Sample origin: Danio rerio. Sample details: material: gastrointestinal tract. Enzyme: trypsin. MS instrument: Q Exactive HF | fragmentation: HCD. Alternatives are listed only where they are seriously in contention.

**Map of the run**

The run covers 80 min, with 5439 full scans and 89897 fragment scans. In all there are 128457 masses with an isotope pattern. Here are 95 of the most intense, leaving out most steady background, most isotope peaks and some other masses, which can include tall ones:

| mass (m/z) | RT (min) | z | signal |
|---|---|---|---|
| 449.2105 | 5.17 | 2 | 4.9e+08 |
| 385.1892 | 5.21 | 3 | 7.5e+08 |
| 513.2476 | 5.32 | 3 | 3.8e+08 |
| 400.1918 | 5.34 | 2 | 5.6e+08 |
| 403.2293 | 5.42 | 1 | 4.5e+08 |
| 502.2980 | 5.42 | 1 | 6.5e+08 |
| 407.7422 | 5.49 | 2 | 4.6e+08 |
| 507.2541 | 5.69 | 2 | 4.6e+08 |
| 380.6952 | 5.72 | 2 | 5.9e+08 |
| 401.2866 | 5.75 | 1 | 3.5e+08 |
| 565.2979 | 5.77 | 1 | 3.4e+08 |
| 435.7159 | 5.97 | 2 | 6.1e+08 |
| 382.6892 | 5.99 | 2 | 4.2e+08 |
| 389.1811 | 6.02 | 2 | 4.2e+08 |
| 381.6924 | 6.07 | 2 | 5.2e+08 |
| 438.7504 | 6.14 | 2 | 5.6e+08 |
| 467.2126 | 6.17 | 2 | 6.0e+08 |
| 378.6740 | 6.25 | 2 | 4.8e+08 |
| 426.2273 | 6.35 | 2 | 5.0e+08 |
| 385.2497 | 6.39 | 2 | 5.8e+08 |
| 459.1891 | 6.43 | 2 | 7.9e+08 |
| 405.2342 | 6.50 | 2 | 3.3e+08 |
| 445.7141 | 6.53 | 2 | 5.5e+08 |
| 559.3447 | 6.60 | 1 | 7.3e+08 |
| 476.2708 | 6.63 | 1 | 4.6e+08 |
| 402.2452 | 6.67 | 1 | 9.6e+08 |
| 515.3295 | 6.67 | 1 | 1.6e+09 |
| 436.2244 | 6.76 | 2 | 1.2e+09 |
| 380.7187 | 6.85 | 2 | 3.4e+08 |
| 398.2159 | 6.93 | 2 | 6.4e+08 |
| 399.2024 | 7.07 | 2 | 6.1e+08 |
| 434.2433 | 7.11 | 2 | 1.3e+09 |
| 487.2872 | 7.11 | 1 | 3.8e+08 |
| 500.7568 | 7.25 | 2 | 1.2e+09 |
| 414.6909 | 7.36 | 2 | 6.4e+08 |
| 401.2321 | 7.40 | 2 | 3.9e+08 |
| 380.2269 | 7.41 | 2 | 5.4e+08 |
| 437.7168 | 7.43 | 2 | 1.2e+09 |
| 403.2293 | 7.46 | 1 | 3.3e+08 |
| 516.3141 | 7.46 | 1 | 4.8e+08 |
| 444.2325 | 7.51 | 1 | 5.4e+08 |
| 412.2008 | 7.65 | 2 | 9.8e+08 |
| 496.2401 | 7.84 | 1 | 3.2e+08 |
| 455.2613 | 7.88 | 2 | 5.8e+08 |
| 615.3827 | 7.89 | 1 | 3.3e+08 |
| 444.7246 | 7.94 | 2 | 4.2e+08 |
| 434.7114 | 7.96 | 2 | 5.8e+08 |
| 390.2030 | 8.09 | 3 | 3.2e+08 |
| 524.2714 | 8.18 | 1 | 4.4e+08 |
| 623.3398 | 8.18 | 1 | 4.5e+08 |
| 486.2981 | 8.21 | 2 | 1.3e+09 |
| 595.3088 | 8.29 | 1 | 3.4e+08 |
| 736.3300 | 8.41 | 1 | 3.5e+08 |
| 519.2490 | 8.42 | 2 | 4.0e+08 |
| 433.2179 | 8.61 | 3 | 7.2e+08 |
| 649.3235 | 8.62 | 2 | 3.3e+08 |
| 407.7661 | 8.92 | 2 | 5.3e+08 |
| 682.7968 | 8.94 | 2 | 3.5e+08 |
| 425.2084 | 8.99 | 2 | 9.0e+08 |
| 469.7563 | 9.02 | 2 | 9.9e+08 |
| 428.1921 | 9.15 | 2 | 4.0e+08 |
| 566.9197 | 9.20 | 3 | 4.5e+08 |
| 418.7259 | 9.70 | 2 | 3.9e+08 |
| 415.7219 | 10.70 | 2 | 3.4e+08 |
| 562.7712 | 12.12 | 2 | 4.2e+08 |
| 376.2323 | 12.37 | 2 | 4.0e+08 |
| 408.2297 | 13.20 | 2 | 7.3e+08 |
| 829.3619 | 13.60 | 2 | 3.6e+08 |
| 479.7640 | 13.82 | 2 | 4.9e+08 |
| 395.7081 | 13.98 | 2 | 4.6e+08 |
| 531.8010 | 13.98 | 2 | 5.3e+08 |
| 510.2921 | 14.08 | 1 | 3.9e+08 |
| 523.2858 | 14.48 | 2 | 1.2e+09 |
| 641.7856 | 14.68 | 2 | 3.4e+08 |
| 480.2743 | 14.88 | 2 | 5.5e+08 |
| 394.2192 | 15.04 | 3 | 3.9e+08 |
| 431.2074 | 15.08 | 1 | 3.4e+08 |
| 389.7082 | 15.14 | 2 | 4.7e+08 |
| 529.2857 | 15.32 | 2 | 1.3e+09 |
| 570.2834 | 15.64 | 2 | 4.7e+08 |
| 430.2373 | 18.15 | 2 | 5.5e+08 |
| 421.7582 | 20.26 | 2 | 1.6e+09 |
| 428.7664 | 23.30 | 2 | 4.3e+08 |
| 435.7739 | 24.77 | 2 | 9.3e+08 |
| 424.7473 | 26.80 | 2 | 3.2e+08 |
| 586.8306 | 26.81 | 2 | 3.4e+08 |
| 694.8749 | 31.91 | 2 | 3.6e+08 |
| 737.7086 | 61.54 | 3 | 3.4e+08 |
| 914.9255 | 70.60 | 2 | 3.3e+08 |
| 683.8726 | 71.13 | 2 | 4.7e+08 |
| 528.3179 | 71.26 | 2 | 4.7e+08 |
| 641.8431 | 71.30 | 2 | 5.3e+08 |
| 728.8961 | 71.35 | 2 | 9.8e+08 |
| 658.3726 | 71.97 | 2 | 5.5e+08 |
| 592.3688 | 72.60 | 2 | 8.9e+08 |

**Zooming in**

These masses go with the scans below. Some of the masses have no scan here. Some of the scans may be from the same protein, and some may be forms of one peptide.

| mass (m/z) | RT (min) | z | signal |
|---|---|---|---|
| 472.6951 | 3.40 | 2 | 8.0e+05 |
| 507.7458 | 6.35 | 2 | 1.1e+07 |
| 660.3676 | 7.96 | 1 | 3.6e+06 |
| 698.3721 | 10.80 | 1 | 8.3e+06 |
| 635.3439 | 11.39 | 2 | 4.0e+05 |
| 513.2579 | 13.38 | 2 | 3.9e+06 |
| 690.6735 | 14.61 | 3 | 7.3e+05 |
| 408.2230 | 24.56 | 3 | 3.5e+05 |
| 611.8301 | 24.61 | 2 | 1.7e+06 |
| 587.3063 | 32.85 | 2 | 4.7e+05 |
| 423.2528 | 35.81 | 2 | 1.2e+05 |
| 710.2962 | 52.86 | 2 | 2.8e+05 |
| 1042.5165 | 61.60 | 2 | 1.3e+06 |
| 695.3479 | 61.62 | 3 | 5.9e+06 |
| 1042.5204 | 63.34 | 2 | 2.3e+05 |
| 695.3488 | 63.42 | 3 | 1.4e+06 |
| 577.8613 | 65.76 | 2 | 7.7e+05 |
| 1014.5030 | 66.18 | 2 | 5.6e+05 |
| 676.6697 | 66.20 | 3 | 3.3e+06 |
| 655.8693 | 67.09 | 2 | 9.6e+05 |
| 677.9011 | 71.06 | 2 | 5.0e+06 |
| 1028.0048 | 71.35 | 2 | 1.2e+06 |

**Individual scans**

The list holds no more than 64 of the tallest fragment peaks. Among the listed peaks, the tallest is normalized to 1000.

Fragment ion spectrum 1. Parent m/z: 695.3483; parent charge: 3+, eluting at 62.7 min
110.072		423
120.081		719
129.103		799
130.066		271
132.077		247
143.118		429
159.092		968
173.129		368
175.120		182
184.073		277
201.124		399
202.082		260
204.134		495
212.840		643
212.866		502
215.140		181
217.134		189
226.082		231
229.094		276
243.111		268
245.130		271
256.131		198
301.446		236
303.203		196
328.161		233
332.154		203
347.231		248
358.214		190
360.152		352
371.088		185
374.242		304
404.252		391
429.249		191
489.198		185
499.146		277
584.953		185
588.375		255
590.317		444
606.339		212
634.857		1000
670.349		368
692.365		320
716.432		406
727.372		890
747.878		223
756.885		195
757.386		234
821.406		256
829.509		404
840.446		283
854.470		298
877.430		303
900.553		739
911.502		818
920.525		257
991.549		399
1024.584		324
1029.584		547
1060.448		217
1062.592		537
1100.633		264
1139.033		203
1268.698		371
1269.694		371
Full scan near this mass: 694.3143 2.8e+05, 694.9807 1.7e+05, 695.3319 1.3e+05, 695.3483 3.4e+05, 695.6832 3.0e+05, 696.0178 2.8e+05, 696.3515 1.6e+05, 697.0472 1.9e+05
Candidate: ISNQEEDPFIAIHADSK(+57.02)L
How sure: weak, 50%
Alternatives: ISNQEEDPFIAIHAD(+57.02)SKL (very weak, 25%); anything else (very weak, 25%)
Positional isomers that this scan does not fully resolve.
Protein: Alpha-amylase (amy2a, Q6P5J0), if the peptide is right
Fragment annotation for the first candidate:
| m/z | ion |
|---|---|
| 110.072 | imm. H |
| 120.081 | imm. F |
| 173.129 | a2 |
| 201.124 | b2 |
| 358.214 | internal PFI |
| 404.252 | y3 |
| 429.249 | internal PFIA |
| 489.198 | internal EDPF |
| 590.317 | y5 |
| 634.857 | y11++ |
| 692.365 | y12++ |
| 727.372 | y6 |
| 747.878 | b13++ |
| 756.885 | y13++ |
| 757.386 | y13++ isotope |
| 821.406 | y14++ |
| 840.446 | y7 |
| 911.502 | y8 |
| 1024.584 | y9 |
| 1060.448 | b9 |
| 1268.698 | y11 |
| 1269.694 | y11 isotope |

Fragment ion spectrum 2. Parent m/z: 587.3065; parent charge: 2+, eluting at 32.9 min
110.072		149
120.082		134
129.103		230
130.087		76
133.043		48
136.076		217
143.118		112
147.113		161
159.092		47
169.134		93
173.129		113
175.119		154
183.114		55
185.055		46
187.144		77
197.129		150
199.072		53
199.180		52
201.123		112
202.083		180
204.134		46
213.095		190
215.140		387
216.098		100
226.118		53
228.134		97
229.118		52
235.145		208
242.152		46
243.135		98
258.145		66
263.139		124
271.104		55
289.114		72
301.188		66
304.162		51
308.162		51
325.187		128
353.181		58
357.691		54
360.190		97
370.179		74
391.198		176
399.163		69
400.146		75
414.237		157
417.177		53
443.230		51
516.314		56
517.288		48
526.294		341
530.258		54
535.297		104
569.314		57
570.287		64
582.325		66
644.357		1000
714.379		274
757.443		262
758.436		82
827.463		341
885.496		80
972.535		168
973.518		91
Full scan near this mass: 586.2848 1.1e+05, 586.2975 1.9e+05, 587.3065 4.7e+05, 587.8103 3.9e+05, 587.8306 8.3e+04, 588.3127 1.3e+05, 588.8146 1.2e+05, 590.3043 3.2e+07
Candidate: SNSQLPVC(+57.02)LR
How sure: very strong, 99%
Protein: Conserved oligomeric Golgi complex subunit 8 (cog8, Q5BLI1)
Fragment annotation:
| m/z | ion |
|---|---|
| 133.043 | imm. C(cam) |
| 175.119 | y1 |
| 185.055 | b2-NH3 |
| 202.083 | b2 |
| 271.104 | b3-H2O |
| 289.114 | b3 |
| 399.163 | b4-H2O |
| 400.146 | b4-NH3 |
| 417.177 | b4 |
| 530.258 | b5 |
| 644.357 | y5 |
| 757.443 | y6 |
| 885.496 | y7 |
| 972.535 | y8 |

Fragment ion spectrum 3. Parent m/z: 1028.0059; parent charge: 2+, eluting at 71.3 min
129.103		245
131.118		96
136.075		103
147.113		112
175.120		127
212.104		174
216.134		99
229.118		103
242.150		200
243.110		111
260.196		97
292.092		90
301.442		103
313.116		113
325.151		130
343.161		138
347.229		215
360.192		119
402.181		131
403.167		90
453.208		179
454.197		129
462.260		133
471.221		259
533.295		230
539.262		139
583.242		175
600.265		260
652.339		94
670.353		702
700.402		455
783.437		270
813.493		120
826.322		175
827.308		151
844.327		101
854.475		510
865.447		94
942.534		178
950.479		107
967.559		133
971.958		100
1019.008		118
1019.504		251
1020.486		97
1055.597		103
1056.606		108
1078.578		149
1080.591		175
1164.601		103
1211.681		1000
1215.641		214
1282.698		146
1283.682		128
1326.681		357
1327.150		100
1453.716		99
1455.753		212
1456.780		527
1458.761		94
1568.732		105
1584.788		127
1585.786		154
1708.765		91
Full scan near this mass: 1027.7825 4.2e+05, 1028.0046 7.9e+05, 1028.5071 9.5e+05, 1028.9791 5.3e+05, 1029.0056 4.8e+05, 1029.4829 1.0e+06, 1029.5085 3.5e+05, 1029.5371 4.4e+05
Candidate: IS(+27.99)NQEEDPFIAIHADSKL
How sure: weak, 50%
Alternatives: (+27.99)-ISNQEEDPFIAIHADSKL (very weak, 30%); anything else (very weak, 20%)
Positional isomers that this scan does not fully resolve.
Protein: Alpha-amylase (amy2a, Q6P5J0)
Fragment annotation for the first candidate:
| m/z | ion |
|---|---|
| 216.134 | internal SK |
| 229.118 | b2 |
| 243.110 | internal NQ |
| 260.196 | y2 |
| 325.151 | b3-H2O |
| 343.161 | b3 |
| 347.229 | y3 |
| 453.208 | b4-H2O |
| 454.197 | b4-NH3 |
| 462.260 | y4 |
| 471.221 | b4 |
| 533.295 | y5 |
| 583.242 | b5-NH3 |
| 600.265 | b5 |
| 652.339 | y6-H2O |
| 670.353 | y6 |
| 783.437 | y7 |
| 826.322 | b7-H2O |
| 827.308 | b7-NH3 |
| 844.327 | b7 |
| 854.475 | y8 |
| 967.559 | y9 |
| 1019.008 | parent-H2O++ |
| 1019.504 | parent-NH3++ |
| 1211.681 | y11 |
| 1455.753 | y13 |
| 1584.788 | y14 |
| 1585.786 | y14 isotope |
| 1708.765 | b15 |

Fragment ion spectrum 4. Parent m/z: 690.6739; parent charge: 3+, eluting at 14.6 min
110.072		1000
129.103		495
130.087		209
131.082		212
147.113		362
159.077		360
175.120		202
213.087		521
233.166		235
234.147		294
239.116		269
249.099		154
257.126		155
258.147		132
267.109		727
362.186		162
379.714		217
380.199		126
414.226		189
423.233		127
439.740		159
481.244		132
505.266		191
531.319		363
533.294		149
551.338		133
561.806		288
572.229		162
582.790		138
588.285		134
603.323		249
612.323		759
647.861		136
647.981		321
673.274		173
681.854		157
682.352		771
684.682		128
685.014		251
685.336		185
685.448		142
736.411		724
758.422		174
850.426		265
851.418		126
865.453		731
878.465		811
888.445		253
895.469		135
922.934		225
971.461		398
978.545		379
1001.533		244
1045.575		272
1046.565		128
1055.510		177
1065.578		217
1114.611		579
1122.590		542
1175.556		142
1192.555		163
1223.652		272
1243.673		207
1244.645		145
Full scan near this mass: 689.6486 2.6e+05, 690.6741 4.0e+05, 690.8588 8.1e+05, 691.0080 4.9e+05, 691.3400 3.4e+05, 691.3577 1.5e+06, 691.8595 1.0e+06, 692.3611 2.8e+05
Candidate: KPANNQIEC(+57.02)HPYLTQEK
How sure: strong, 90%
Protein: aldose reductase (akr1b1.1, Q6IQU1)
Fragment annotation:
| m/z | ion |
|---|---|
| 110.072 | imm. H |
| 129.103 | y1-H2O |
| 130.087 | y1-NH3 |
| 147.113 | y1 |
| 258.147 | y2-H2O |
| 439.740 | y7++ |
| 505.266 | y4 |
| 588.285 | y9++ |
| 647.981 | y16+++ |
| 684.682 | parent-H2O+++ |
| 685.014 | parent-H2O+++ isotope |
| 878.465 | y7 |
| 895.469 | b8 |
| 922.934 | y15++ |
| 971.461 | y16++ |
| 1055.510 | b9 |
| 1175.556 | y9 |
| 1192.555 | b10 |

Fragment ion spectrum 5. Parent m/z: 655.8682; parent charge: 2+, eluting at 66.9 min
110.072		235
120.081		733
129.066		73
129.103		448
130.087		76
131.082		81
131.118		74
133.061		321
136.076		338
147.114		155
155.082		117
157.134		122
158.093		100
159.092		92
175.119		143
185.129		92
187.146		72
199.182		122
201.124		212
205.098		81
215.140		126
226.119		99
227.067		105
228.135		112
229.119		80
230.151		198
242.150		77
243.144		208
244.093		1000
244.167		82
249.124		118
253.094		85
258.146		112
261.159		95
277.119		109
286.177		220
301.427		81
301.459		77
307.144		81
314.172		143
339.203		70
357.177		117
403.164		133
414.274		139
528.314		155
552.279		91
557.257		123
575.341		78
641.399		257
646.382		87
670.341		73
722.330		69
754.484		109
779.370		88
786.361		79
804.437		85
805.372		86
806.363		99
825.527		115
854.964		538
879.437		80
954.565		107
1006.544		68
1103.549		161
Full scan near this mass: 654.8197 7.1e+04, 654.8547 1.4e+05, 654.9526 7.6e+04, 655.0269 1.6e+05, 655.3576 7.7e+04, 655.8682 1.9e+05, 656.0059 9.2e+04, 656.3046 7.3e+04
Candidate: DQIEAILNKPGL
How sure: very strong, 99%
Protein: aldose reductase (akr1b1.1, Q6IQU1)
Fragment annotation:
| m/z | ion |
|---|---|
| 227.067 | b2-NH3 |
| 244.093 | b2 |
| 286.177 | y3 |
| 314.172 | internal IEA |
| 357.177 | b3 |
| 414.274 | y4 |
| 528.314 | y5 |
| 557.257 | b5 |
| 641.399 | y6 |
| 670.341 | b6 |
| 754.484 | y7 |
| 825.527 | y8 |
| 954.565 | y9 |

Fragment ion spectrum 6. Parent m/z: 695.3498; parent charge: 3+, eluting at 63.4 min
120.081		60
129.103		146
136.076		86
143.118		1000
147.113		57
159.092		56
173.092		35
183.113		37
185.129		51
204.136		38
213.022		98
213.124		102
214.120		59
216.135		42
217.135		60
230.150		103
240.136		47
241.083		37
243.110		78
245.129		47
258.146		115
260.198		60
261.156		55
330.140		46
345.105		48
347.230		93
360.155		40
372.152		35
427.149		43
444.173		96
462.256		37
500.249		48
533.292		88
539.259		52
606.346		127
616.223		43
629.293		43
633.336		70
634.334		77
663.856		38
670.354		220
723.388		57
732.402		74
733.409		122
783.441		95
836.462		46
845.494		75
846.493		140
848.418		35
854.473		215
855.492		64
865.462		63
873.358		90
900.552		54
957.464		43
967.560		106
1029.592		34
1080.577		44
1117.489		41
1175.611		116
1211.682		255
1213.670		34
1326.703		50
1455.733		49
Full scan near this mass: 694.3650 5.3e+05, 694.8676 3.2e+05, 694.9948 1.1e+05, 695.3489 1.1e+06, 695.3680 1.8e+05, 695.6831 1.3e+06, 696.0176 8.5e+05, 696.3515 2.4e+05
Candidate: (+57.02)-ISNQEEDPFIAIHADSKL
How sure: strong, 85%
Alternatives: anything else (very weak, 15%)
Protein: Alpha-amylase (amy2a, Q6P5J0)
Fragment annotation:
| m/z | ion |
|---|---|
| 120.081 | imm. F |
| 143.118 | a1 |
| 185.129 | internal IA |
| 216.135 | internal SK |
| 217.135 | internal PF-CO |
| 230.150 | a2 |
| 240.136 | b2-H2O |
| 243.110 | internal NQ |
| 245.129 | internal PF |
| 258.146 | b2 |
| 260.198 | y2 |
| 330.140 | internal SNQ |
| 347.230 | y3 |
| 360.155 | internal DPF |
| 372.152 | internal NQE |
| 462.256 | y4 |
| 500.249 | b4 |
| 533.292 | y5 |
| 606.346 | y11++ |
| 629.293 | b5 |
| 663.856 | y12++ |
| 670.354 | y6 |
| 783.441 | y7 |
| 836.462 | y8-H2O |
| 848.418 | y15-NH3++ |
| 854.473 | y8 |
| 873.358 | b7 |
| 957.464 | y17++ |
| 967.560 | y9 |
| 1117.489 | b9 |
| 1211.682 | y11 |
| 1326.703 | y12 |
| 1455.733 | y13 |

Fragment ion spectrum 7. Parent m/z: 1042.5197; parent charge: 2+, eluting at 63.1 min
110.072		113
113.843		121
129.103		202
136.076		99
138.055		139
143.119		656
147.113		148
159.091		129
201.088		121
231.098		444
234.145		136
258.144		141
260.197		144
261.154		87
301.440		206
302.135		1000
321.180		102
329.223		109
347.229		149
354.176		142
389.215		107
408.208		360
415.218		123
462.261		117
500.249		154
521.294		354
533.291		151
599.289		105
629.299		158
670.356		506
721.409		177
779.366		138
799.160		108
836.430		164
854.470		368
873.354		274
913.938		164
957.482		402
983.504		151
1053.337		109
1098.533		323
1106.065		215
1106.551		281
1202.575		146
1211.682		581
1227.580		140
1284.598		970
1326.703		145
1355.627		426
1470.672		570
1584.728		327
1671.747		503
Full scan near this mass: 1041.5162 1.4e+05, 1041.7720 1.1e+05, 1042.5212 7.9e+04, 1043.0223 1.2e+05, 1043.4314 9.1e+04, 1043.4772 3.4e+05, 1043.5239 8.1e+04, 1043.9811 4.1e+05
Same neutral mass as scan 6, at another charge and at about the same time. Recurring here: scan 6's y3, y4, y5, y6, y8, y11, y12 and y17++.
Candidate: (+57.02)-ISNQEEDPFIAIHADSKL
How sure: strong, 85%
Alternatives: anything else (very weak, 15%)
Protein: Alpha-amylase (amy2a, Q6P5J0)
Fragment annotation:
| m/z | ion |
|---|---|
| 110.072 | imm. H |
| 143.119 | a1 |
| 258.144 | b2 |
| 260.197 | y2 |
| 329.223 | y3-H2O |
| 347.229 | y3 |
| 354.176 | b3-H2O |
| 462.261 | y4 |
| 500.249 | b4 |
| 533.291 | y5 |
| 629.299 | b5 |
| 670.356 | y6 |
| 854.470 | y8 |
| 873.354 | b7 |
| 913.938 | y16++ |
| 957.482 | y17++ |
| 1211.682 | y11 |
| 1284.598 | b11-NH3 |
| 1326.703 | y12 |

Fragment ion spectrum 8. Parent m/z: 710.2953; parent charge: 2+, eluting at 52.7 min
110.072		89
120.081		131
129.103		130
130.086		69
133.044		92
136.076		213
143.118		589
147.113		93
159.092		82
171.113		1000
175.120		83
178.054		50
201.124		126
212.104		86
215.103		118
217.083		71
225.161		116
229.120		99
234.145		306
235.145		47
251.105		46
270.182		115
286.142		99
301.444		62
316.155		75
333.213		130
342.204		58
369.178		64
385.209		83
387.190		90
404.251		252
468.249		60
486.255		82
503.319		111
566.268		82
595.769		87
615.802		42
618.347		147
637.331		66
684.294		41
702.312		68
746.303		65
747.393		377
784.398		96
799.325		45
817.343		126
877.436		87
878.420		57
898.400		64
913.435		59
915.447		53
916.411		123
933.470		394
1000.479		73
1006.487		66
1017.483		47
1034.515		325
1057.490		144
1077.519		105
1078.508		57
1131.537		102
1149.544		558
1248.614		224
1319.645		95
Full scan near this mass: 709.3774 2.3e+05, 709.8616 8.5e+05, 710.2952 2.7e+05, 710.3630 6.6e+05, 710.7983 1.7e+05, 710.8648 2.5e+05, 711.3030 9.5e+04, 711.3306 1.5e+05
Candidate: SDC(+57.02)GSEFSVFER
How sure: strong, 90%
Protein: Coiled-coil-helix-coiled-coil-helix domain containing 5 (chchd5, E7F5H1)
Fragment annotation:
| m/z | ion |
|---|---|
| 120.081 | imm. F |
| 133.044 | imm. C(cam) |
| 175.120 | y1 |
| 637.331 | y5 |
| 784.398 | y6 |
| 913.435 | y7 |
| 1000.479 | y8 |
| 1057.490 | y9 |
Probable co-eluting peptide: VAVDTWEDVAVSK [z=2] - y1 147.113, b2 171.113, y2 234.145, b3 270.182, y3 333.213, b4 385.209, y4 404.251, b5 486.255, y5 503.319, y6 618.347, y7 747.393, b8 916.411, y8 933.470, y9 1034.515, y10 1149.544, y11 1248.614, y12 1319.645

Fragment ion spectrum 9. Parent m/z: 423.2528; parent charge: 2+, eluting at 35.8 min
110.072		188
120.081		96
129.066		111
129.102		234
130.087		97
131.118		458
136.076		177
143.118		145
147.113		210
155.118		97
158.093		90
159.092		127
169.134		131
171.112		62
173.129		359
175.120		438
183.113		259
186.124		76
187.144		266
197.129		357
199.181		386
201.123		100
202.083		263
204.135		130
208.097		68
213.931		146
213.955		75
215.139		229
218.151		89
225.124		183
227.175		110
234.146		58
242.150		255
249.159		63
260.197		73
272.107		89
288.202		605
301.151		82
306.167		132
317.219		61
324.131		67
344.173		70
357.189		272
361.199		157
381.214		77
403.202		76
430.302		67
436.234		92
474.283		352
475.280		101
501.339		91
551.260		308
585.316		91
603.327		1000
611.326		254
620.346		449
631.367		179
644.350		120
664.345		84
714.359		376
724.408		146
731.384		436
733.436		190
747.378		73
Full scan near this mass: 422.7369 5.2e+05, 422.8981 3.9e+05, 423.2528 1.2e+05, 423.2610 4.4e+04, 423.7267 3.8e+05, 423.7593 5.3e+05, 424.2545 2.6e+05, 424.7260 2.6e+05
Candidate: unknown

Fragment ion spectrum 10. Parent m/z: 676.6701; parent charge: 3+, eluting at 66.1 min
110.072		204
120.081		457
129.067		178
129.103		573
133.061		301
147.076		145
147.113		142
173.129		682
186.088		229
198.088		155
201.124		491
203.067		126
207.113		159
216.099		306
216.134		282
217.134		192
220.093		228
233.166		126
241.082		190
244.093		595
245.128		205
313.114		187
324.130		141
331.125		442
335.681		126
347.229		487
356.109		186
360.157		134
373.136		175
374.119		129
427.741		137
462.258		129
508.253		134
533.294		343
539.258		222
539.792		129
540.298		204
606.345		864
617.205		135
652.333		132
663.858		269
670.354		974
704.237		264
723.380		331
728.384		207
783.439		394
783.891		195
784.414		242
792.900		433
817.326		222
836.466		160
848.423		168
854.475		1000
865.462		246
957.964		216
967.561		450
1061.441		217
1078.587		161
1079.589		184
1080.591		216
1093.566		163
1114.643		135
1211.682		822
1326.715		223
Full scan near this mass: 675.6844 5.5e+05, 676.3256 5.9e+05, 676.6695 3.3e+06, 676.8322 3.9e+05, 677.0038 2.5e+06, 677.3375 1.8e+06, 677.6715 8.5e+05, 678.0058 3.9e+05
Relative to scan 7, the neutral mass is about 56.04 Da lighter. Shared peaks include that scan's y3, y4, y5, y6, y8, y11 and y12. Moved by the same mass: scan 7's b7 to 817.326.
Candidate: ISN(+0.98)QEEDPFIAIHADSKL
How sure: strong, 85%
Alternatives: ISNQ(+0.98)EEDPFIAIHADSKL (very weak, 10%)
Positional isomers that this scan does not fully resolve.
Protein: Alpha-amylase (amy2a, Q6P5J0)
Fragment annotation for the first candidate:
| m/z | ion |
|---|---|
| 110.072 | imm. H |
| 120.081 | imm. F |
| 173.129 | a2 |
| 201.124 | b2 |
| 203.067 | internal SN(+0.98) |
| 216.099 | internal N(+0.98)Q-CO |
| 216.134 | internal SK |
| 217.134 | internal PF-CO |
| 244.093 | internal N(+0.98)Q |
| 245.128 | internal PF |
| 313.114 | internal SN(+0.98)Q-H2O |
| 324.130 | internal HAD |
| 331.125 | internal SN(+0.98)Q |
| 335.681 | y6++ |
| 347.229 | y3 |
| 356.109 | internal EED-H2O |
| 360.157 | internal DPF |
| 373.136 | internal N(+0.98)QE |
| 374.119 | internal EED |
| 427.741 | y8++ |
| 462.258 | y4 |
| 533.294 | y5 |
| 606.345 | y11++ |
| 663.858 | y12++ |
| 670.354 | y6 |
| 728.384 | y13++ |
| 783.439 | y7 |
| 783.891 | y14-H2O++ |
| 792.900 | y14++ |
| 817.326 | b7 |
| 836.466 | y8-H2O |
| 848.423 | y15-NH3++ |
| 854.475 | y8 |
| 957.964 | y17++ |
| 967.561 | y9 |
| 1061.441 | b9 |
| 1211.682 | y11 |
| 1326.715 | y12 |

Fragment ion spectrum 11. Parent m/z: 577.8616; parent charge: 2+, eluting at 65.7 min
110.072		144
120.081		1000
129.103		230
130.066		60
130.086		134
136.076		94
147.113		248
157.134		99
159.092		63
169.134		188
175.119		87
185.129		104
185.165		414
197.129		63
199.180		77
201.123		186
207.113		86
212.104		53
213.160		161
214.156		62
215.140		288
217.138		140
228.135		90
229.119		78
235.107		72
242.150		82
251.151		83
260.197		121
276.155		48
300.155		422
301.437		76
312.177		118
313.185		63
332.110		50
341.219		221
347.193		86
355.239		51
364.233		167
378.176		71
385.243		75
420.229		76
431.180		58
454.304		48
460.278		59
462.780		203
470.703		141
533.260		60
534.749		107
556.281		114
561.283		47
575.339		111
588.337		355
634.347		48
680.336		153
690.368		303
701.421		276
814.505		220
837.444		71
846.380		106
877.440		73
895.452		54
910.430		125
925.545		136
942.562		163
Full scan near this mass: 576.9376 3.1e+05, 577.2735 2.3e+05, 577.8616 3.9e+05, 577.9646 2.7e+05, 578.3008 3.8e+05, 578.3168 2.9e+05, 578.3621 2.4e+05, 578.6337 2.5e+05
Candidate: LVQLLGALAEK
How sure: very strong, 99%
Protein: Phosphatidylinositol 4-phosphate 3-kinase C2 domain-containing subunit alpha (pik3c2a, A0AC58HWU1)
Fragment annotation:
| m/z | ion |
|---|---|
| 129.103 | y1-H2O |
| 130.086 | y1-NH3 |
| 147.113 | y1 |
| 185.165 | a2 |
| 213.160 | b2 |
| 242.150 | internal LGA |
| 276.155 | y2 |
| 313.185 | internal GALA |
| 341.219 | b3 |
| 347.193 | y3 |
| 454.304 | b4 |
| 460.278 | y4 |
| 462.780 | y9-H2O++ |
| 588.337 | y6 |
| 701.421 | y7 |
| 814.505 | y8 |
| 925.545 | y9-NH3 |
| 942.562 | y9 |

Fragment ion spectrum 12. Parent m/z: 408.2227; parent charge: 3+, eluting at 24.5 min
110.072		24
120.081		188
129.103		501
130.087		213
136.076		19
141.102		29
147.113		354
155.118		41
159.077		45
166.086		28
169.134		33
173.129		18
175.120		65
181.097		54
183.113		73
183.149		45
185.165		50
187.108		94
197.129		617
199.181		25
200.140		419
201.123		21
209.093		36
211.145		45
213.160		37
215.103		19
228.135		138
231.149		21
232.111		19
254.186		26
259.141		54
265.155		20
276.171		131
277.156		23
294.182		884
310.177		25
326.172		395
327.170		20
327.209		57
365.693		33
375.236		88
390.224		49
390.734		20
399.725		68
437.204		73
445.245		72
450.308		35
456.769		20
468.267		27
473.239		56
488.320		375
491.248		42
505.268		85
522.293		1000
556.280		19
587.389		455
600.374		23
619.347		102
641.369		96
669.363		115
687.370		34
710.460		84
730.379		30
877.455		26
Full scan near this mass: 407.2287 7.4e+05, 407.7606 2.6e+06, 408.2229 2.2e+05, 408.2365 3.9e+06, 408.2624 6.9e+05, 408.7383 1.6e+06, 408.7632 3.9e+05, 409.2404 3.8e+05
Candidate: DVLAEQVVHGR
How sure: weak, 40%
Alternatives: anything else (weak, 60%)
Protein: Protein THEM6 (them6, B0JZP3), if the peptide is right
Fragment annotation:
| m/z | ion |
|---|---|
| 110.072 | imm. H |
| 175.120 | y1 |
| 187.108 | a2 |
| 215.103 | b2 |
| 310.177 | b3-H2O |
| 468.267 | y4 |
| 877.455 | y8-H2O |

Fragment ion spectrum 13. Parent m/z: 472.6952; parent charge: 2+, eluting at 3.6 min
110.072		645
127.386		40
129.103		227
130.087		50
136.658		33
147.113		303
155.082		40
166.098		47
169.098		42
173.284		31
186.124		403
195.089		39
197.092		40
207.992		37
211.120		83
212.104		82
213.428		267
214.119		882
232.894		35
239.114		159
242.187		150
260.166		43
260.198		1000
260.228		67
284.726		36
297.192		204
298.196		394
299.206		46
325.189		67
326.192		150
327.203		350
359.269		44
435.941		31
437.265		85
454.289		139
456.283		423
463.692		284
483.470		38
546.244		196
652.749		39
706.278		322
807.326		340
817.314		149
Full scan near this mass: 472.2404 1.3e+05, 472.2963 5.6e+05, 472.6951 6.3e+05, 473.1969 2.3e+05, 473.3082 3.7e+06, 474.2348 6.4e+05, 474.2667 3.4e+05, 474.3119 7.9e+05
Candidate: HTC(+57.02)PNC(+57.02)R
How sure: strong, 90%
Protein: Si:ch211-202h22.9 (si:ch211-202h22.9, B8A4G9)
Fragment annotation:
| m/z | ion |
|---|---|
| 110.072 | imm. H |
| 211.120 | a2 |
| 239.114 | b2 |
| 463.692 | parent-H2O++ |
| 546.244 | y4 |
| 706.278 | y5 |
| 807.326 | y6 |

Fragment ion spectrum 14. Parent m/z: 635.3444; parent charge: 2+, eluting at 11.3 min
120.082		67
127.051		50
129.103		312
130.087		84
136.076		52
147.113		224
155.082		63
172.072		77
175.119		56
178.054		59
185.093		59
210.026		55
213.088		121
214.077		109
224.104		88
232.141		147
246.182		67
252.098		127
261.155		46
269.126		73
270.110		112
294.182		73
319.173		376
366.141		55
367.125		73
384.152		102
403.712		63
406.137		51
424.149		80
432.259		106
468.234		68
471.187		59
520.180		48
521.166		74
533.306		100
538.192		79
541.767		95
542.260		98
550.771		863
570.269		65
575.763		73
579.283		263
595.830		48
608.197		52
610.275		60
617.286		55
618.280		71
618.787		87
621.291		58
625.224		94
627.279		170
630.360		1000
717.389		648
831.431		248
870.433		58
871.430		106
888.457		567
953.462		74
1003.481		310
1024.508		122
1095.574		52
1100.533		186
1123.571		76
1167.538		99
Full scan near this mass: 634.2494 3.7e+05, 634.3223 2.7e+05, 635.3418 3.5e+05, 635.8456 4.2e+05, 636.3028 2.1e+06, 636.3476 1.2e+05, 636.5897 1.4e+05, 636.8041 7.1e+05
Candidate: RSPPGEVTEAVK
How sure: weak, 60%
Alternatives: anything else (weak, 40%)
Protein: aldose reductase (akr1b1.1, Q6IQU1), if the peptide is right
Fragment annotation:
| m/z | ion |
|---|---|
| 129.103 | y1-H2O |
| 130.087 | y1-NH3 |
| 147.113 | y1 |
| 246.182 | y2 |
| 403.712 | b8-H2O++ |
| 468.234 | b9-H2O++ |
| 953.462 | b9 |
| 1024.508 | b10 |
| 1095.574 | y11-H2O |
| 1123.571 | b11 |

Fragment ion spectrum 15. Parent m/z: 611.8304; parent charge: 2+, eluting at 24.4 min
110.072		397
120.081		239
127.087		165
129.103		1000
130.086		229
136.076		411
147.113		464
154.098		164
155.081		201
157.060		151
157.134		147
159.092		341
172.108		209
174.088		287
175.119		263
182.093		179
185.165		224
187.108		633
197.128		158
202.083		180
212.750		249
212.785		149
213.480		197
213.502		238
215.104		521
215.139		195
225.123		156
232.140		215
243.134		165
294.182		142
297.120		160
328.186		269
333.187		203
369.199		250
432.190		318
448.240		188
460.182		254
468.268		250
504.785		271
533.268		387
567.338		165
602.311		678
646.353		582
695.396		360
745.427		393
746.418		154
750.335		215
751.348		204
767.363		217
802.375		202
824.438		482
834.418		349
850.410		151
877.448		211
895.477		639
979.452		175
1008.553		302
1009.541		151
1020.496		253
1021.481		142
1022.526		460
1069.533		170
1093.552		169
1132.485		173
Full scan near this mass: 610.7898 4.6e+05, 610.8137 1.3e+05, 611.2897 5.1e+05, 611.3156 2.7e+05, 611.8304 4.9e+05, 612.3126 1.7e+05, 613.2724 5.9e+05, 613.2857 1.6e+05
Candidate: DVLAEQVVHGR
How sure: very strong, 99%
Protein: Protein THEM6 (them6, B0JZP3)
Fragment annotation:
| m/z | ion |
|---|---|
| 110.072 | imm. H |
| 175.119 | y1 |
| 187.108 | a2 |
| 215.104 | b2 |
| 232.140 | y2 |
| 328.186 | b3 |
| 369.199 | y3 |
| 448.240 | y8++ |
| 468.268 | y4 |
| 504.785 | y9++ |
| 567.338 | y5 |
| 695.396 | y6 |
| 824.438 | y7 |
| 895.477 | y8 |
| 1008.553 | y9 |

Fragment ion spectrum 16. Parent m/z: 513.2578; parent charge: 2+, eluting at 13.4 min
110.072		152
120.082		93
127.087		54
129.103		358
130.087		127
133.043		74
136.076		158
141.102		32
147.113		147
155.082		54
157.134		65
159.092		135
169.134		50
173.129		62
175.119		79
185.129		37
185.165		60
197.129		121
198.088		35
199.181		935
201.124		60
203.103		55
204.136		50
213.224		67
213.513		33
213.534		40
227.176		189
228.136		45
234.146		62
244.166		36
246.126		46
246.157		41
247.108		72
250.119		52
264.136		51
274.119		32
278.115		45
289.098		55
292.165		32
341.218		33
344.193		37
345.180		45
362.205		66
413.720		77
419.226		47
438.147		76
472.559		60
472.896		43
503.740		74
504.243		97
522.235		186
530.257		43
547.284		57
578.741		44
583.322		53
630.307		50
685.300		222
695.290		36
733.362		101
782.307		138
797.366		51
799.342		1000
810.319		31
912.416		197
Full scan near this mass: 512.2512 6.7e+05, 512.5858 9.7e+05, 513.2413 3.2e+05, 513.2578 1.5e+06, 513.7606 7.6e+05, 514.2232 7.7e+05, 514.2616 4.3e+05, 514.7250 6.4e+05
Candidate: LINYC(+57.02)QSK
How sure: very strong, 99%
Protein: aldose reductase (akr1b1.1, Q6IQU1)
Fragment annotation:
| m/z | ion |
|---|---|
| 129.103 | y1-H2O |
| 130.087 | y1-NH3 |
| 133.043 | imm. C(cam) |
| 136.076 | imm. Y |
| 147.113 | y1 |
| 199.181 | a2 |
| 227.176 | b2 |
| 228.136 | internal IN |
| 234.146 | y2 |
| 250.119 | internal NY-CO |
| 278.115 | internal NY |
| 289.098 | internal C(+57.02)Q |
| 341.218 | b3 |
| 344.193 | y3-H2O |
| 345.180 | y3-NH3 |
| 362.205 | y3 |
| 438.147 | internal NYC(+57.02) |
| 522.235 | y4 |
| 685.300 | y5 |
| 799.342 | y6 |

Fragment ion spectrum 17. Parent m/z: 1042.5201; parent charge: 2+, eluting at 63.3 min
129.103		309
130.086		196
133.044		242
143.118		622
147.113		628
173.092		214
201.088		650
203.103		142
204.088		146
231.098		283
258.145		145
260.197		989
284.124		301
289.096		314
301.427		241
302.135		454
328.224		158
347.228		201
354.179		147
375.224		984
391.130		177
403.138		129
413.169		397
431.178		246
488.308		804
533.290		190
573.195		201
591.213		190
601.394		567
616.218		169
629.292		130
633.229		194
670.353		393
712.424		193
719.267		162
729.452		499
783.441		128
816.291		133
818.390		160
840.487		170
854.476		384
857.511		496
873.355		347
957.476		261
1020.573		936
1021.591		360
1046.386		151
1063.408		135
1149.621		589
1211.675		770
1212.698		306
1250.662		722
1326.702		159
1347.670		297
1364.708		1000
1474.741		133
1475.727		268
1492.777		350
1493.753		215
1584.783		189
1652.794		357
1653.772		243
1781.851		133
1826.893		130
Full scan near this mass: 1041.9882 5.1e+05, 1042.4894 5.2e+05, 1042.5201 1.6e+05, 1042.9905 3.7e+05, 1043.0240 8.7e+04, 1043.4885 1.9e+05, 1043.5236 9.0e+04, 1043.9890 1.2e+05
The same precursor as scan 7 and at about the same time. Shared peaks include that scan's y2, y3, y5, y6, y8, y11, y12 and y17++.
Candidate: (+57.02)-ISNQEEDPFIAIHADSKL
How sure: moderate, 80%
Alternatives: anything else (very weak, 20%)
Protein: Alpha-amylase (amy2a, Q6P5J0), if the peptide is right
Fragment annotation:
| m/z | ion |
|---|---|
| 143.118 | a1 |
| 258.145 | b2 |
| 260.197 | y2 |
| 347.228 | y3 |
| 354.179 | b3-H2O |
| 533.290 | y5 |
| 629.292 | b5 |
| 670.353 | y6 |
| 783.441 | y7 |
| 854.476 | y8 |
| 873.355 | b7 |
| 957.476 | y17++ |
| 1211.675 | y11 |
| 1326.702 | y12 |
| 1584.783 | y14 |
| 1826.893 | y16 |

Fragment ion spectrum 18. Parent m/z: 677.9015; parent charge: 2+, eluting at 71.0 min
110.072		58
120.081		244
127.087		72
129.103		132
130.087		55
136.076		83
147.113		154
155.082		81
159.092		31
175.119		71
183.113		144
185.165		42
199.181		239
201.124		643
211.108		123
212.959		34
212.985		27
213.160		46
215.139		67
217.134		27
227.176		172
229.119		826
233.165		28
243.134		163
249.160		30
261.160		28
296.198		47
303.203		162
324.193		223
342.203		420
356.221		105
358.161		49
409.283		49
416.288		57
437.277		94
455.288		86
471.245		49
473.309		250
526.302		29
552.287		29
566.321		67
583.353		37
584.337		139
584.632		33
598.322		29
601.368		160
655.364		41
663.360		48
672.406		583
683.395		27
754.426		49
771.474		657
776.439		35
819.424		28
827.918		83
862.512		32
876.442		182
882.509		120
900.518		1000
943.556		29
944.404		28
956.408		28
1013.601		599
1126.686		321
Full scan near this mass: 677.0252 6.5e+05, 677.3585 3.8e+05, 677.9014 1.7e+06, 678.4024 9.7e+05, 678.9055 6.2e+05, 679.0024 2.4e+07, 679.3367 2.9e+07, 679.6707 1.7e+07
Candidate: EVLLEVAQGLGVK
How sure: very strong, 99%
Protein: S-methyl-5'-thioadenosine phosphorylase (mtap, Q7ZV22)
Fragment annotation:
| m/z | ion |
|---|---|
| 129.103 | y1-H2O |
| 130.087 | y1-NH3 |
| 147.113 | y1 |
| 185.165 | internal VL-CO |
| 199.181 | internal LL-CO |
| 201.124 | a2 |
| 211.108 | b2-H2O |
| 213.160 | internal VL |
| 215.139 | internal LE-CO |
| 227.176 | internal LL |
| 229.119 | b2 |
| 243.134 | internal LE |
| 303.203 | y3 |
| 324.193 | b3-H2O |
| 342.203 | b3 |
| 356.221 | internal LLE |
| 416.288 | y4 |
| 437.277 | b4-H2O |
| 455.288 | b4 |
| 473.309 | y5 |
| 566.321 | b5-H2O |
| 584.337 | b5 |
| 601.368 | y6 |
| 672.406 | y7 |
| 683.395 | b6 |
| 771.474 | y8 |
| 900.518 | y9 |
| 1013.601 | y10 |
| 1126.686 | y11 |

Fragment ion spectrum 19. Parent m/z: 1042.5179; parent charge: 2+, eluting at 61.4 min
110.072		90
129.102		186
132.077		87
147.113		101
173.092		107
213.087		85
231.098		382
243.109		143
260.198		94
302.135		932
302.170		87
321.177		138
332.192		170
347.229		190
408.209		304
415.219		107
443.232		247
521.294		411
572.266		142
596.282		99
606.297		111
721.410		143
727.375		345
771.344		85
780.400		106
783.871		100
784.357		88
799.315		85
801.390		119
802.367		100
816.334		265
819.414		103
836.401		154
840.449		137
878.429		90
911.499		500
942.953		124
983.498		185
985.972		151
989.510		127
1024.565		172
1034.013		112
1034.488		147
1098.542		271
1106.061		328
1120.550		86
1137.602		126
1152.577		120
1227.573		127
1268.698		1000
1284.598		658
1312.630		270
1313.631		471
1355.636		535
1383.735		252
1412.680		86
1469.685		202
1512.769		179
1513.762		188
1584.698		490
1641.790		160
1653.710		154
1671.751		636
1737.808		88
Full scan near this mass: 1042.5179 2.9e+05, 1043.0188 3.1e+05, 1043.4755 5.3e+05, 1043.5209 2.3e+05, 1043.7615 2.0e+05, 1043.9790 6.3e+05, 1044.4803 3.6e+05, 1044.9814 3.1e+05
Candidate: ISNQEEDPFIAIH(+57.02)ADSKL
How sure: weak, 50%
Alternatives: ISNQEEDPFIAIHAD(+57.02)SKL (very weak, 25%); anything else (very weak, 25%)
Positional isomers that this scan does not fully resolve.
Protein: Alpha-amylase (amy2a, Q6P5J0), if the peptide is right
Fragment annotation for the first candidate:
| m/z | ion |
|---|---|
| 110.072 | imm. H |
| 260.198 | y2 |
| 347.229 | y3 |
| 443.232 | b4 |
| 572.266 | b5 |
| 727.375 | y6 |
| 799.315 | b7-NH3 |
| 816.334 | b7 |
| 840.449 | y7 |
| 911.499 | y8 |
| 985.972 | y17++ |
| 1024.565 | y9 |
| 1034.013 | parent-NH3++ |
| 1227.573 | b11-NH3 |
| 1268.698 | y11 |
| 1383.735 | y12 |
| 1512.769 | y13 |
| 1513.762 | y13 isotope |
| 1641.790 | y14 |
| 1737.808 | b15 |

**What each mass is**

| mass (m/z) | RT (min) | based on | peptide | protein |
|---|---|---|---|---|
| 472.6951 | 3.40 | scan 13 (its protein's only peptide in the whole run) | HTC(+57.02)PNC(+57.02)R | si:ch211-202h22.9 (rests on one peptide) |
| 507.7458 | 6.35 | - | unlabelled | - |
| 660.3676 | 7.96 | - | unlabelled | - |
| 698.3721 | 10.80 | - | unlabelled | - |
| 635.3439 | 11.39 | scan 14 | RSPPGEVTEAVK (uncertain) | akr1b1.1, if the peptide is right |
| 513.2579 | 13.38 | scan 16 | LINYC(+57.02)QSK | akr1b1.1 |
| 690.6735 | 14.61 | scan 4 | KPANNQIEC(+57.02)HPYLTQEK | akr1b1.1 |
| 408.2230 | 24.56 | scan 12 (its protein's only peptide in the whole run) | DVLAEQVVHGR (only a guess) | them6, if the peptide is right (rests on one peptide) |
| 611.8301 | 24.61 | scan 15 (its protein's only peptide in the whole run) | DVLAEQVVHGR | them6 (rests on one peptide) |
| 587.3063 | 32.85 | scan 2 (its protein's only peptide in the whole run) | SNSQLPVC(+57.02)LR | cog8 (rests on one peptide) |
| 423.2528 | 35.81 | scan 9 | unlabelled | - |
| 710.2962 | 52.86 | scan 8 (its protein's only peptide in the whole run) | SDC(+57.02)GSEFSVFER | chchd5 (rests on one peptide) |
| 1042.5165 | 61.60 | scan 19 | ISNQEEDPFIAIH(+57.02)ADSKL (only a guess) | amy2a, if the peptide is right |
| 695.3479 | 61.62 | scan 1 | ISNQEEDPFIAIHADSK(+57.02)L (only a guess) | amy2a, if the peptide is right |
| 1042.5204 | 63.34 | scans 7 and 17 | (+57.02)-ISNQEEDPFIAIHADSKL | amy2a |
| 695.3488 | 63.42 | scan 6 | (+57.02)-ISNQEEDPFIAIHADSKL | amy2a |
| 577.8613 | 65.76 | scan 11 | LVQLLGALAEK | pik3c2a |
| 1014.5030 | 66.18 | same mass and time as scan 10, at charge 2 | ISN(+0.98)QEEDPFIAIHADSKL (site uncertain) | amy2a |
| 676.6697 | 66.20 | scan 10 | ISN(+0.98)QEEDPFIAIHADSKL (site uncertain) | amy2a |
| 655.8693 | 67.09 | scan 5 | DQIEAILNKPGL | akr1b1.1 |
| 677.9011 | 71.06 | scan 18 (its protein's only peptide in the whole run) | EVLLEVAQGLGVK | mtap (rests on one peptide) |
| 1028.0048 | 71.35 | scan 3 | IS(+27.99)NQEEDPFIAIHADSKL (site uncertain) | amy2a |

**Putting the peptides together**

- Scans 4, 5 and 16: 3 peptides of aldose reductase (akr1b1.1, Q6IQU1). These scans cover residues 164-175 and 178-202 of its 315 residues. Scan 14 may belong here too.